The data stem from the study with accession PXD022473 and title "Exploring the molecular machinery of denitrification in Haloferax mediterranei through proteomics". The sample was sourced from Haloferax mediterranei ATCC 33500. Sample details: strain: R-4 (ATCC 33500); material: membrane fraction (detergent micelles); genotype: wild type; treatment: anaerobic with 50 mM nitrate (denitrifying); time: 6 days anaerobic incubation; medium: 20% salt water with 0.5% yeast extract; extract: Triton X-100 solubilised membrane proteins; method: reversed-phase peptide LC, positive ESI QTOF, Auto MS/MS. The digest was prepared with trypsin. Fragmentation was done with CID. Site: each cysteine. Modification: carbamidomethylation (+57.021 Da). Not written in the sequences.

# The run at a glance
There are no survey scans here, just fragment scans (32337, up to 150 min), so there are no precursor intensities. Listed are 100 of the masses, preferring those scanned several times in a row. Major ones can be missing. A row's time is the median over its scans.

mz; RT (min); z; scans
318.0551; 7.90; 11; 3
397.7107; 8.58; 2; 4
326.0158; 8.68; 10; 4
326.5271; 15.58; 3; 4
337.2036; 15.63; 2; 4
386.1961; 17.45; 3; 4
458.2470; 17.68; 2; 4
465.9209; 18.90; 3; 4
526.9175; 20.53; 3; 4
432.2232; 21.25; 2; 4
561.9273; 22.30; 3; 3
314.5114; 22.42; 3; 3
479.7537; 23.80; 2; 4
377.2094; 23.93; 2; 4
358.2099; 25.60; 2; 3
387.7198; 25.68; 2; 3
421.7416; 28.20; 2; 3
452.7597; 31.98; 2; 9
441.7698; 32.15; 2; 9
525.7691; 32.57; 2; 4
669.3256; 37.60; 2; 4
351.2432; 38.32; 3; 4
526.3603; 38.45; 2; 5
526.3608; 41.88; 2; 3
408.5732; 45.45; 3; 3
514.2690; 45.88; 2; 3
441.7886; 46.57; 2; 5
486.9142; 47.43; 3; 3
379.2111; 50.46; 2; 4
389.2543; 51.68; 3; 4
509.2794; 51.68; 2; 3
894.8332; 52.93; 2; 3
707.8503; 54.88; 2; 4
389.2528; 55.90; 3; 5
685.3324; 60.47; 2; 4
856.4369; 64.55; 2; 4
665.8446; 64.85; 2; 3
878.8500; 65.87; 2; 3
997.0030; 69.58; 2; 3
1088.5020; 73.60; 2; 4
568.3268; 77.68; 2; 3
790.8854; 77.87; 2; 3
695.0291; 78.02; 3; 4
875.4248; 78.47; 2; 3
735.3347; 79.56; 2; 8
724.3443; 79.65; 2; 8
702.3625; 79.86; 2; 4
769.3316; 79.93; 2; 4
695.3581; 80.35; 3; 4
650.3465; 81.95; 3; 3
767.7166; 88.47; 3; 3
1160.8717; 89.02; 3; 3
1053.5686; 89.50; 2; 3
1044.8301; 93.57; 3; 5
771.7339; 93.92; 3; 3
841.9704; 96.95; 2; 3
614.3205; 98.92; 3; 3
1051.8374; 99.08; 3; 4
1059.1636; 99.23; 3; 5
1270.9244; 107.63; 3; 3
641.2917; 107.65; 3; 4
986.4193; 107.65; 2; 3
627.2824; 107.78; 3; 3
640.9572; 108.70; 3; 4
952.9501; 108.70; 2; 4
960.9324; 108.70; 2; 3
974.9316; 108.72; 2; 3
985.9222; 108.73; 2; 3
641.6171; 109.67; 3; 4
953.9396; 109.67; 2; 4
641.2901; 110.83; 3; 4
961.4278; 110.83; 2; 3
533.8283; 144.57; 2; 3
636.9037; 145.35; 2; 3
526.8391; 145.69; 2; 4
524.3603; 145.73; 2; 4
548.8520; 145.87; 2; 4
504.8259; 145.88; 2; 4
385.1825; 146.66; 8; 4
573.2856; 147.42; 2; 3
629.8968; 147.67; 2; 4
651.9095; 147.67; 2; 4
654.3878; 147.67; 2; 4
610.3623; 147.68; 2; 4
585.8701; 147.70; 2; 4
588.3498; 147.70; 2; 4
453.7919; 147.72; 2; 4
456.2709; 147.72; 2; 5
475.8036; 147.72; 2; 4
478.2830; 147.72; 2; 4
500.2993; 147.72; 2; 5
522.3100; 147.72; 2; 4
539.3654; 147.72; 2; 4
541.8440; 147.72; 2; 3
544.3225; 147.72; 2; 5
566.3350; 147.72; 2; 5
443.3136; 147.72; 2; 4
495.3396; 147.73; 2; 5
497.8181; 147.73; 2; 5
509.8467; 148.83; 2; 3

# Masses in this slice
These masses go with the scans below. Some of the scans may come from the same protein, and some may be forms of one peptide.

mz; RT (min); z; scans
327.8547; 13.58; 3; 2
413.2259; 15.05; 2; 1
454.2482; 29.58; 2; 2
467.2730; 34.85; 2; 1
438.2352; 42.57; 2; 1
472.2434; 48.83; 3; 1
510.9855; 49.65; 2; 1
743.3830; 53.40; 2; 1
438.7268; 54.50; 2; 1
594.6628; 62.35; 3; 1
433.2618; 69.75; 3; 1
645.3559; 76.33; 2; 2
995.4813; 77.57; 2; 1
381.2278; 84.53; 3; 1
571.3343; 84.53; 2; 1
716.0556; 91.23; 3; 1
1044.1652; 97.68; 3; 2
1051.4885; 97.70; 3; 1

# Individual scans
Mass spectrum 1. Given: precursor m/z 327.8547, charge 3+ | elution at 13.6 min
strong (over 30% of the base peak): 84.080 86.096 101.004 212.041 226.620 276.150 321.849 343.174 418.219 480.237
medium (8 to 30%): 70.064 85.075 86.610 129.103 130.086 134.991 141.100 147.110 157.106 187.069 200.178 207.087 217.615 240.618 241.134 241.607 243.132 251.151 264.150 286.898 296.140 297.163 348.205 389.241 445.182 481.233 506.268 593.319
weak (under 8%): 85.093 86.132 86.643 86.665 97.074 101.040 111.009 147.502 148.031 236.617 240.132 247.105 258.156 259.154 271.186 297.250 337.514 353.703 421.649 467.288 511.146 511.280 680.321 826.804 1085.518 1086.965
Suggested sequence: RADHLLEK
Confidence: confident, 99%
Peak assignments: L/I immonium 86.096; b4 480.237; y2 276.150; b3 343.174; K-NH3 immonium 84.080; precursor-H2O³⁺ 321.849; b7²⁺ 418.219; y1-H2O 129.103; b5²⁺ 297.163; y1-NH3 130.086; b5 593.319; y1 147.110; internal-HL 251.151; b4²⁺ 240.618; y3 389.241; b6²⁺ 353.703

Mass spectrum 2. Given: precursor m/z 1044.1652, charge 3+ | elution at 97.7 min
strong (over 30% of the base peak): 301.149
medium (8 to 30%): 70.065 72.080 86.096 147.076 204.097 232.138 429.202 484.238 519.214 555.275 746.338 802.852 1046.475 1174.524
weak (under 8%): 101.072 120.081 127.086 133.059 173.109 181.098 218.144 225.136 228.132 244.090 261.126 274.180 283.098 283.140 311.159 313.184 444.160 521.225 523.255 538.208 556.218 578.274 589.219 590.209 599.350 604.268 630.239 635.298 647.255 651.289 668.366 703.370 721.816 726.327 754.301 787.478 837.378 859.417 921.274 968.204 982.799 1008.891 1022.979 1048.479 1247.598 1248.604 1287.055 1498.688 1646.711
Suggested sequence: SSGETYQLQFAGDGGFVIVQPYEEVQPGQ
Confidence: tentative, 60%
Alternative assignments: something else (tentative, 40%)
Peak assignments: y3 301.149; P immonium 70.065; y1 147.076; L/I immonium 86.096; V immonium 72.080; y9 1046.475; y10 1174.524; y4 429.202; y2 204.097; internal-YEEV 521.225; internal-VQ 228.132; y3-H2O 283.140; F immonium 120.081; internal-AGD 244.090; Q immonium 101.072

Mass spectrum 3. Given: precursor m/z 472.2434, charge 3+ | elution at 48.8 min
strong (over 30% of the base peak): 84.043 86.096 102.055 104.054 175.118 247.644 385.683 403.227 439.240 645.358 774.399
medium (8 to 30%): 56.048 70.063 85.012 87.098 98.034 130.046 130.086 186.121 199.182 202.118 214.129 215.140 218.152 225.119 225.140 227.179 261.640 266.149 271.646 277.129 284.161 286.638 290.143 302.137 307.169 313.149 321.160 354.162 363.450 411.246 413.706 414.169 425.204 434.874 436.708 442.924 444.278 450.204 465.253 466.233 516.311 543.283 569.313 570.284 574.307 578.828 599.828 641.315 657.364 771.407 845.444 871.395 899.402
Suggested sequence: GRPQMAEEILDR
Confidence: confident, 99%
Peak assignments: L/I immonium 86.096; y5 645.358; y3 403.227; b4 439.240; E immonium 102.055; M immonium 104.054; y1 175.118; y6 774.399; b7²⁺ 385.683; E-H2O immonium 84.043; b5 570.284; y4 516.311; P immonium 70.063; b8 899.402; b6 641.315; b6²⁺ 321.160; y2 290.143; b8²⁺ 450.204; y3²⁺ 202.118; precursor-H2O³⁺ 466.233; y7 845.444; b5-NH3²⁺ 277.129; a4 411.246; b2 214.129

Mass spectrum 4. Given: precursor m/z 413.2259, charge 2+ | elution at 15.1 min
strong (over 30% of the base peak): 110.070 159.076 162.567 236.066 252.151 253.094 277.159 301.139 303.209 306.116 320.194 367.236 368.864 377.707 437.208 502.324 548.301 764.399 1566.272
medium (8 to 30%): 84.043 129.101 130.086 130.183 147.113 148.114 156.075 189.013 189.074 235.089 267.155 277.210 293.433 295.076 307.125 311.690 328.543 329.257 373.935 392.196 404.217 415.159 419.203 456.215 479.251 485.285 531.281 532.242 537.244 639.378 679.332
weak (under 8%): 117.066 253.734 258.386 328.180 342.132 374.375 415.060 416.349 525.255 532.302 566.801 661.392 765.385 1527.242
Suggested sequence: ADHLLEK
Confidence: leaning, 80%
Alternative assignments: something else (doubtful, 20%)
Peak assignments: y5²⁺ 320.194; a2 159.076; y4 502.324; b3-H2O 306.116; H immonium 110.070; b4 437.208; y6²⁺ 377.707; b6 679.332; y5 639.378; b4-H2O 419.203; y1-NH3 130.086; y1 147.113; y1-H2O 129.101; precursor-H2O²⁺ 404.217

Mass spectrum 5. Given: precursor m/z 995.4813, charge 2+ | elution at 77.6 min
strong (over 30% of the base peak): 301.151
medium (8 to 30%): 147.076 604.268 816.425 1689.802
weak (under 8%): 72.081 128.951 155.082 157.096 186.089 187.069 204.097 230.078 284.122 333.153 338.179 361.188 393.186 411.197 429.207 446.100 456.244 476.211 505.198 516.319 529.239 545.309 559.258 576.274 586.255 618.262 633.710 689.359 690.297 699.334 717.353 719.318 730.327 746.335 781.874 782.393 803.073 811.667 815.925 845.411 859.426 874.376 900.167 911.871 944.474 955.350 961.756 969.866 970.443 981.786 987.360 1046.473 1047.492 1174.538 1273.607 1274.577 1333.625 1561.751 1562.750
Suggested sequence: AGDGGFVIVQPYEEVQPGQ
Confidence: confident, 99%
Peak assignments: y3 301.151; b16 1689.802; b9 816.425; y1 147.076; b7 604.268; y9 1046.473; y2 204.097; y4 429.207; b8 717.353; y10 1174.538; b10 944.474; internal-PYEEVQ 746.335; y4-H2O 411.197; V immonium 72.081; internal-PG 155.082; b6 505.198; a8 689.359; b13 1333.625; y2-NH3 187.069; b8-H2O 699.334; a7 576.274; internal-GGFV 361.188; b7-H2O 586.255; internal-GDG 230.078; b15 13C 1562.750; b15 1561.751; y3-NH3 284.122; y11 1273.607

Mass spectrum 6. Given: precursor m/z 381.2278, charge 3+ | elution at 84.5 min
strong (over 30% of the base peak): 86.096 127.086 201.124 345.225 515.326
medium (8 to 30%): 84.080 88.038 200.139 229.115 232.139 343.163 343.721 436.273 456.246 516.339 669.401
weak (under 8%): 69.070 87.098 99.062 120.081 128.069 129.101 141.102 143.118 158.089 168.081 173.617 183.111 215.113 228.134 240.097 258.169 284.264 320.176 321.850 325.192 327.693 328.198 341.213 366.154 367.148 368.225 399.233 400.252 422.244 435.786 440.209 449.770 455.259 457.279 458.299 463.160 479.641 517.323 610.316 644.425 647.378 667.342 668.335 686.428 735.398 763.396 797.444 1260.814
Suggested sequence: DINLK[Carbamyl]GLLGR
Confidence: fairly confident, 90%
Peak assignments: L/I immonium 86.096; a2 201.124; y3 345.225; y5 515.326; y2 232.139; internal-IN-CO 200.139; b3 343.163; a1 88.038; y6²⁺ 343.721; b2 229.115; b4 456.246; y6-NH3 669.401; y3-NH3 328.198; L/I immonium 13C 87.098; b6-NH3 667.342; b7²⁺ 399.233; internal-IN 228.134; y6 686.428; y5²⁺ 258.169; y2-NH3 215.113; y8²⁺ 457.279; b5-NH3 610.316; b7 797.444

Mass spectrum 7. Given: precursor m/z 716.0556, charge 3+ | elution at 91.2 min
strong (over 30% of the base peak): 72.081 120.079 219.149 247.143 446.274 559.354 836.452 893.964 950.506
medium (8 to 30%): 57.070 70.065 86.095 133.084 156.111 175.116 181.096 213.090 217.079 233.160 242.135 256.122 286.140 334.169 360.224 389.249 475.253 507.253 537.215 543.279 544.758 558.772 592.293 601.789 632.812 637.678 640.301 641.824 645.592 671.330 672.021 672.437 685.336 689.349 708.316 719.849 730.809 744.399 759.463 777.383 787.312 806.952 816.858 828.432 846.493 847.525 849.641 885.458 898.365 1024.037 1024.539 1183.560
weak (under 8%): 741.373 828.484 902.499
Suggested sequence: VFLDPERQESVSSLLGTLR
Confidence: confident, 99%
Peak assignments: V immonium 72.081; b2 247.143; y17²⁺ 950.506; y4 446.274; F immonium 120.079; a2 219.149; y16²⁺ 893.964; y15²⁺ 836.452; y5 559.354; y18²⁺ 13C 1024.539; L/I immonium 86.095; b3 360.224; b11-H2O²⁺ 641.824; b10-H2O²⁺ 592.293; y18²⁺ 1024.037; b4 475.253; y7 759.463; internal-ES 217.079; y6 672.437; y8 846.493; b12-H2O²⁺ 685.336; y16-NH3²⁺ 885.458; y1 175.116; internal-PERQE 640.301; y3 389.249; P immonium 70.065; b10-H2O 1183.560; y8-H2O 828.484

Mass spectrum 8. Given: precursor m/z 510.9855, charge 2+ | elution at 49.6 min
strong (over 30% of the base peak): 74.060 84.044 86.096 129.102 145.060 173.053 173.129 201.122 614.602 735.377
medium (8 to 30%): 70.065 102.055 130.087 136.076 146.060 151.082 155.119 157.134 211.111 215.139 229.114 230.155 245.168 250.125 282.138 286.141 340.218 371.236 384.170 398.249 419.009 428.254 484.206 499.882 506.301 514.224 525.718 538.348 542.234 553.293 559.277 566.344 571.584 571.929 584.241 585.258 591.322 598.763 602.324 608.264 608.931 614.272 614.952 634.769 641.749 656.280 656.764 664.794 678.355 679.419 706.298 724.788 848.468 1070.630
Suggested sequence: no peptide assigned

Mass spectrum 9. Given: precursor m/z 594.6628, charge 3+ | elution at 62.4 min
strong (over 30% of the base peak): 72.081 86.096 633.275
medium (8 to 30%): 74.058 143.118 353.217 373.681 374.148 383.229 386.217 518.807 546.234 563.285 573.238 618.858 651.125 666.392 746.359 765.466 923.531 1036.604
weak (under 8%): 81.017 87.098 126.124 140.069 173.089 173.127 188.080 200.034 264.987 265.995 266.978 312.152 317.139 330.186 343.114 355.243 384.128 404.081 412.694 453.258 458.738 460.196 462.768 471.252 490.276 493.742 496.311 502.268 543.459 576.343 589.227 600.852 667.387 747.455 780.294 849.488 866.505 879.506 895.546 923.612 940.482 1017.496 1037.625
Suggested sequence: VVRPDVVTGIISCPNR
Confidence: confident, 99%
Peak assignments: L/I immonium 86.096; y5 633.275; V immonium 72.081; y6 746.359; y3 386.217; b10 1036.604; y4 546.234; b7 765.466; b9 923.531; b10²⁺ 518.807; b6 666.392; y6²⁺ 373.681; b7²⁺ 383.229; b12²⁺ 618.858; T immonium 74.058; L/I immonium 13C 87.098; b3 355.243; y9 1017.496; y5²⁺ 317.139; b8 866.505; y8²⁺ 458.738; b7-H2O 747.455; internal-PDV 312.152; b8-NH3 849.488; b9-H2O²⁺ 453.258

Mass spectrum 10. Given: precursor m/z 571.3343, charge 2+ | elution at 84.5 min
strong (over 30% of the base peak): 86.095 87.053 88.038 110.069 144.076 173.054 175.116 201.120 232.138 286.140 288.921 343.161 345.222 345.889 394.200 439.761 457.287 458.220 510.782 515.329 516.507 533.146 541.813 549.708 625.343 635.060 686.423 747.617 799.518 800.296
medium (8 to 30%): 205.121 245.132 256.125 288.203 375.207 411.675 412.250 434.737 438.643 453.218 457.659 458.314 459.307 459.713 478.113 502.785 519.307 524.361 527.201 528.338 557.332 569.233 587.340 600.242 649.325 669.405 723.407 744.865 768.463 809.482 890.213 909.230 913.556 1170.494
Same neutral mass as scan 6, at another charge and at about the same time. Recurring here: that scan's b3, y2, y3, y5, y6 and y8²⁺.
Suggested sequence: DINLK[Carbamyl]GLLGR
Confidence: fairly confident, 90%
Peak assignments: y5 515.329; a2 201.120; b3 343.161; y6 686.423; y1 175.116; y2 232.138; L/I immonium 86.095; y3 345.222; a1 88.038; y8²⁺ 457.287; y7 799.518; y6-NH3 669.405; y4 458.314; y8 913.556

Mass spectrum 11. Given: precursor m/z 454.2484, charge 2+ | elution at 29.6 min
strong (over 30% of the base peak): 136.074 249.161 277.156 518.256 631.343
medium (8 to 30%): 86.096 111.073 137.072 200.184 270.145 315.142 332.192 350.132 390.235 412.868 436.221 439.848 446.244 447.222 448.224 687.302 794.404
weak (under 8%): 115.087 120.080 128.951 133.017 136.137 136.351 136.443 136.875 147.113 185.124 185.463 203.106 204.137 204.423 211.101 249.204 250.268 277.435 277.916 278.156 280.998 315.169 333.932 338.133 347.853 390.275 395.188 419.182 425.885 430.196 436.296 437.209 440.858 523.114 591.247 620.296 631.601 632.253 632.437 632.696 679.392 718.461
Suggested sequence: LYLADQGK
Confidence: confident, 99%
Peak assignments: a2 249.161; y6 631.343; Y immonium 136.074; y5 518.256; b2 277.156; L/I immonium 86.096; y7 794.404; b3 390.235; y3 332.192; y4 447.222; y2 204.137; y3-NH3 315.169; y4-NH3 430.196; y1 147.113

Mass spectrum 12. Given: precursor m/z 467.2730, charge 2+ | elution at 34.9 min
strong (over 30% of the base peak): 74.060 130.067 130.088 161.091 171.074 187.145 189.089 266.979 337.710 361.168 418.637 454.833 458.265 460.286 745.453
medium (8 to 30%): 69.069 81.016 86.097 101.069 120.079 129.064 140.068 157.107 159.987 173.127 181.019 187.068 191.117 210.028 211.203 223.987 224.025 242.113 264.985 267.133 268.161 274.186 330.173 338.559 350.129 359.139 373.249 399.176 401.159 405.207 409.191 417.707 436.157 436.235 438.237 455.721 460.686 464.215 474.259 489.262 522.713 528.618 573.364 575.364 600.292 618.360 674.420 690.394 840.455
Suggested sequence: TSATLSVVR
Confidence: confident, 99%
Peak assignments: a2 161.091; b2 189.089; b2-H2O 171.074; a1 74.060; y7 745.453; y4 460.286; precursor-H2O²⁺ 458.265; y6²⁺ 337.710; b4 361.168; b3-H2O 242.113; y6 674.420; y2 274.186; y3 373.249; y5 573.364; L/I immonium 86.097; y1-H2O 157.107; b5 474.259

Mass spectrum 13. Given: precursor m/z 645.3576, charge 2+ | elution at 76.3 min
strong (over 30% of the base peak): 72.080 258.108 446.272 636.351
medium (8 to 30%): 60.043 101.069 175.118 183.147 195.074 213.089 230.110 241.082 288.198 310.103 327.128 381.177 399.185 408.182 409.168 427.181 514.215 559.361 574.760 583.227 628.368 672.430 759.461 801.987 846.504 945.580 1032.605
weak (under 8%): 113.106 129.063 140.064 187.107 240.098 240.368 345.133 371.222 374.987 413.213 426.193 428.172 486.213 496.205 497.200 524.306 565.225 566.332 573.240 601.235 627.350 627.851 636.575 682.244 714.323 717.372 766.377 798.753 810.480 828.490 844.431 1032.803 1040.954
Against scan 7, this peptide measures about 856.44 Da lighter. The peaks in common include scan 7's y1, y4, y5, y6, y7 and y8.
Suggested sequence: QESVSSLLGTLR
Confidence: confident, 99%
Peak assignments: precursor-H2O²⁺ 636.351; y4 446.272; V immonium 72.080; b2 258.108; y8 846.504; b4-NH3 427.181; y10 1032.605; y5 559.361; y7 759.461; b3-H2O 327.128; a2 230.110; y6 672.430; a1 101.069; b2-NH3 241.082; y2 288.198; y1 175.118; b5-NH3 514.215; S immonium 60.043; y9 945.580; b2-H2O 240.098; internal-SV 187.107; b4-H2O 426.193; b8 844.431; y8-H2O 828.490; b6-NH3 601.235; b7-NH3 714.323

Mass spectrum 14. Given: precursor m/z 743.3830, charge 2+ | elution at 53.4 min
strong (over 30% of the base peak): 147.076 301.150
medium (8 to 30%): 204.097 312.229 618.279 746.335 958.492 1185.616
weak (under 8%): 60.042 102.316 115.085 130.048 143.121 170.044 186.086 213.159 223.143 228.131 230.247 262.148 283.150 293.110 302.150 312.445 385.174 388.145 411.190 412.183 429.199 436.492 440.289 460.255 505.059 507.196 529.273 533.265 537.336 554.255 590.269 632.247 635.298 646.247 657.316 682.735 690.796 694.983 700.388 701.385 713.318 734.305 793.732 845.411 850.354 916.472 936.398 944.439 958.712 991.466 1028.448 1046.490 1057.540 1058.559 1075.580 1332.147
Compared with scan 5, the neutral mass is about 504.20 Da lighter. Recurring here: scan 5's y1, y2, y3 and y9. Shifted by that mass: that scan's b8 to 213.159 (b2 here), b9 to 312.229 (b3 here), b15 to 1057.540 (b9 here), b16 to 1185.616 (b10 here).
Suggested sequence: VIVQPYEEVQPGQ
Confidence: confident, 99%
Peak assignments: y3 301.150; y1 147.076; b10 1185.616; y2 204.097; internal-PYEEVQ 746.335; internal-PYEEV 618.279; b3 312.229; b8 958.492; y2-H2O 186.086; y4-NH3 412.183; b2 213.159; y9-H2O 1028.448; y9 1046.490; y1-NH3 130.048; internal-VQ 228.131; internal-YE 293.110; b4 440.289; b9 1057.540; y6 657.316; b5 537.336

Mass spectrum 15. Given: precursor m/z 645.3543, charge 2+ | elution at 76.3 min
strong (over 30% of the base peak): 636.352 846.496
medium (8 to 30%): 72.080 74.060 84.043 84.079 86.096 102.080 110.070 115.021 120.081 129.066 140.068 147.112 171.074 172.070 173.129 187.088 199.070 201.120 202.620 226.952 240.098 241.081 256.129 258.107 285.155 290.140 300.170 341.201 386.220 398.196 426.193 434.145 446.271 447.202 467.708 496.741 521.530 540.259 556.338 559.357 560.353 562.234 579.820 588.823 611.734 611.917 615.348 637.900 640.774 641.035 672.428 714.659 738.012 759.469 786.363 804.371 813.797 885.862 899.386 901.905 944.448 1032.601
Same precursor as scan 13 and at about the same time. Recurring here: that scan's b2, y4, y5, y7, y8 and y10.
Suggested sequence: QESVSSLLGTLR
Confidence: confident, 99%
Peak assignments: precursor-H2O²⁺ 636.352; y8 846.496; b2-H2O 240.098; V immonium 72.080; L/I immonium 86.096; y10 1032.601; b2-NH3 241.081; y4 446.271; E-H2O immonium 84.043; b2 258.107; b4-H2O 426.193; T immonium 74.060; y5 559.357; y7 759.469

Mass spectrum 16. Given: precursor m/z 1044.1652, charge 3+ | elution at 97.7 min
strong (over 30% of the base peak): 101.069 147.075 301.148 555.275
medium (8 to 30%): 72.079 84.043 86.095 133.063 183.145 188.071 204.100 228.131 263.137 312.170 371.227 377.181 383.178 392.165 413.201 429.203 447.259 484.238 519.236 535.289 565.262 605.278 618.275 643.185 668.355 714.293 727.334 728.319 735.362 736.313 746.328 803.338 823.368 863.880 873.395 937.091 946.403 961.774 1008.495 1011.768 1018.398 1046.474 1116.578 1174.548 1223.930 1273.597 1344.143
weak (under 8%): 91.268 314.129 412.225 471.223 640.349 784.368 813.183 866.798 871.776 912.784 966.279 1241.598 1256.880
Relative to scan 5, this peptide measures about 1140.53 Da heavier. The peaks in common include that scan's y1, y2, y3, y4, y9, y10 and y11.
Suggested sequence: SSGETYQLQFAGDGGFVIVQPYEEVQPGQ
Confidence: fairly confident, 90%
Peak assignments: y3 301.148; y1 147.075; Q immonium 101.069; internal-PYEEVQ 746.328; V immonium 72.079; E-H2O immonium 84.043; L/I immonium 86.095; y2 204.100; y9 1046.474; internal-PYEEV 618.275; y10 1174.548; y4 429.203; y11 1273.597

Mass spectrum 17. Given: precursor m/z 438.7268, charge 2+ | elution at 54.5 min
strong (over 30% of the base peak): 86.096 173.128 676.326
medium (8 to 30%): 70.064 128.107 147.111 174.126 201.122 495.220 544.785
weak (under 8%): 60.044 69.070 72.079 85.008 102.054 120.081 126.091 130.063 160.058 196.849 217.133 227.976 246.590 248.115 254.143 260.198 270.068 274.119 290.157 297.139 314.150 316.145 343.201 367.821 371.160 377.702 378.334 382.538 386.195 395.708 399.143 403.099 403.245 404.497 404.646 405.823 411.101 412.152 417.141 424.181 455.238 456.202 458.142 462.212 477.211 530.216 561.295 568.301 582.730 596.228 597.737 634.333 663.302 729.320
Suggested sequence: SIDWDIK
Confidence: leaning, 65%
Alternative assignments: something else (doubtful, 35%)
Peak assignments: a2 173.128; L/I immonium 86.096; y5 676.326; b2 201.122; y1 147.111; b3 316.145; y2 260.198; y6-H2O²⁺ 386.195; y4 561.295; a1 60.044; internal-IDWD 530.216

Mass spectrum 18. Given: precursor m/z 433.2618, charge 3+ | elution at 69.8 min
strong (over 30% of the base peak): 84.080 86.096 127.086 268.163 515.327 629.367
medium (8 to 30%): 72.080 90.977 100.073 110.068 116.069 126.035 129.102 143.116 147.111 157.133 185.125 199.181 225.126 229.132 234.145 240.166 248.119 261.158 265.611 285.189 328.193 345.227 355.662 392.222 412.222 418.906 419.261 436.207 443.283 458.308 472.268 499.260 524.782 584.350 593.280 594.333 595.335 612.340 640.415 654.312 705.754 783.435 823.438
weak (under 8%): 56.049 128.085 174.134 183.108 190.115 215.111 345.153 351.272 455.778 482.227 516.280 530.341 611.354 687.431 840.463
Relative to scan 6, this peptide measures about 156.10 Da heavier. Recurring here: scan 6's y3 and y5. Shifted by that mass: scan 6's b3 to 499.260 (b4 here), b4 to 612.340 (b5 here).
Suggested sequence: RDINLK[Carbamyl]GLLGR
Confidence: fairly confident, 90%
Peak assignments: y5 515.327; L/I immonium 86.096; y3 345.227; b4 499.260; b5 612.340; y4 458.308; y3-NH3 328.193; b5-H2O 594.333; b7-NH3 823.438; b6 783.435; b6²⁺ 392.222; a5 584.350; b7-NH3²⁺ 412.222; b7 840.463; y2-NH3 215.111; b4-NH3 482.227

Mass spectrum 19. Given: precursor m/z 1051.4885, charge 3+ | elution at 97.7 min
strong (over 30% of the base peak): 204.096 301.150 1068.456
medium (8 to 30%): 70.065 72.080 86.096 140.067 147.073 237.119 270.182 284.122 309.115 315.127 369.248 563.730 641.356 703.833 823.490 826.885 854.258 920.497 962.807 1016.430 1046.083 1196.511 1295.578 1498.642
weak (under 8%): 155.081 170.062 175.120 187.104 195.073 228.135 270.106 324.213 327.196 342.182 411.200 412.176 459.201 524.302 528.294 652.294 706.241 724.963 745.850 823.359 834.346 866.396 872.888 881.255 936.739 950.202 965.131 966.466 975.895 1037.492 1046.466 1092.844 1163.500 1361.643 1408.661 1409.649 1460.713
Suggested sequence: SSGETYQLQFAGDGGFVIVQPYEEVQPGQ, carrying a sodium ion in place of a proton (+21.982 Da) at an undetermined site
Confidence: tentative, 40%
Alternative assignments: something else (tentative, 60%)
Peak assignments: y3 301.150; y9 1068.456; y2 204.096; L/I immonium 86.096; y1 147.073; y3-NH3 284.122; y10 1196.511; P immonium 70.065; y11 1295.578; V immonium 72.080; b15 1498.642; y12 1408.661; b8 866.396; y4-NH3 412.176

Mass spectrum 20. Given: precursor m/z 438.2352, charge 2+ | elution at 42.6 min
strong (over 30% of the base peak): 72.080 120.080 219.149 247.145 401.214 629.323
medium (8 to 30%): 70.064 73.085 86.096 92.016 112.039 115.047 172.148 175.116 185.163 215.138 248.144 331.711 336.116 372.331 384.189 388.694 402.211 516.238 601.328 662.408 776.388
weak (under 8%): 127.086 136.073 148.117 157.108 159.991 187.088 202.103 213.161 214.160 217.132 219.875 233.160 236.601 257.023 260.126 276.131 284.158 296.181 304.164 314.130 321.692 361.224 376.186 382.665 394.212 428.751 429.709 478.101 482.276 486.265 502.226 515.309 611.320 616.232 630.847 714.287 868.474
Against scan 7, this peptide measures about 1270.69 Da lighter. Recurring here: that scan's b2 and y1. Shifted by that mass, divided by the ion's charge: that scan's y18²⁺ to 388.694 (y6²⁺ here).
Suggested sequence: VFLDPER
Confidence: confident, 99%
Peak assignments: y5 629.323; a2 219.149; V immonium 72.080; y3 401.214; b2 247.145; F immonium 120.080; y6 776.388; y4 516.238; L/I immonium 86.096; y1 175.116; y6²⁺ 388.694; y3-NH3 384.189; V immonium 13C 73.085; P immonium 70.064; internal-FLD 376.186; y1-H2O 157.108; y5-H2O 611.320; y2 304.164

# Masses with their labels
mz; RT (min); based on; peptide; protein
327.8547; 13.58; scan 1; RADHLLEK; Uncharacterized protein (I3R444)
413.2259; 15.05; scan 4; ADHLLEK (uncertain); Uncharacterized protein (I3R444), if the peptide is right
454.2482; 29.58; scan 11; LYLADQGK; AIM24 family protein (I3R4J6)
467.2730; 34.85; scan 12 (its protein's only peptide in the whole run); TSATLSVVR; Allosteric regulator of homoserine dehydrogenase (M0J4J8) (rests on one peptide)
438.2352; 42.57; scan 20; VFLDPER; Uncharacterized protein (I3R444)
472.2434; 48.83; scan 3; GRPQMAEEILDR; Uncharacterized protein (I3R444)
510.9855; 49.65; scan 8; unknown; -
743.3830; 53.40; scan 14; VIVQPYEEVQPGQ; AIM24 family protein (I3R4J6)
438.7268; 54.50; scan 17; SIDWDIK (uncertain); AIM24 family protein (I3R4J6), if the peptide is right
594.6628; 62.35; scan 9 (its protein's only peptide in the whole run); VVRPDVVTGIISCPNR; pyrI (rests on one peptide)
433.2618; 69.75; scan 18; RDINLK[Carbamyl]GLLGR; AIM24 family protein (I3R4J6)
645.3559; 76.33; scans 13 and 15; QESVSSLLGTLR; Uncharacterized protein (I3R444)
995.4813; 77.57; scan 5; AGDGGFVIVQPYEEVQPGQ; AIM24 family protein (I3R4J6)
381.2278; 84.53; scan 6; DINLK[Carbamyl]GLLGR; AIM24 family protein (I3R4J6)
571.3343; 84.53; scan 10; DINLK[Carbamyl]GLLGR; AIM24 family protein (I3R4J6)
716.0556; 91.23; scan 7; VFLDPERQESVSSLLGTLR; Uncharacterized protein (I3R444)
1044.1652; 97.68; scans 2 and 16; SSGETYQLQFAGDGGFVIVQPYEEVQPGQ; AIM24 family protein (I3R4J6)
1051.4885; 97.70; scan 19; SSGETYQLQFAGDGGFVIVQPYEEVQPGQ with a sodium ion in place of a proton (+21.982 Da) (unlocalised) (only a guess); AIM24 family protein (I3R4J6), if the peptide is right

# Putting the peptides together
- Scans 1, 3, 7, 13, 15 and 20: 5 peptides of Uncharacterized protein (HFX_1292, I3R444). These scans cover residues 43-50, 105-123 and 135-146 of its 173 residues. Scan 4 may belong here too.
- Scans 5, 6, 10, 11, 14, 16 and 18: 6 peptides of AIM24 family protein (HFX_1448, I3R4J6). These scans cover residues 83-90 and 181-220 of its 220 residues. Scans 2, 17 and 19 may belong here too.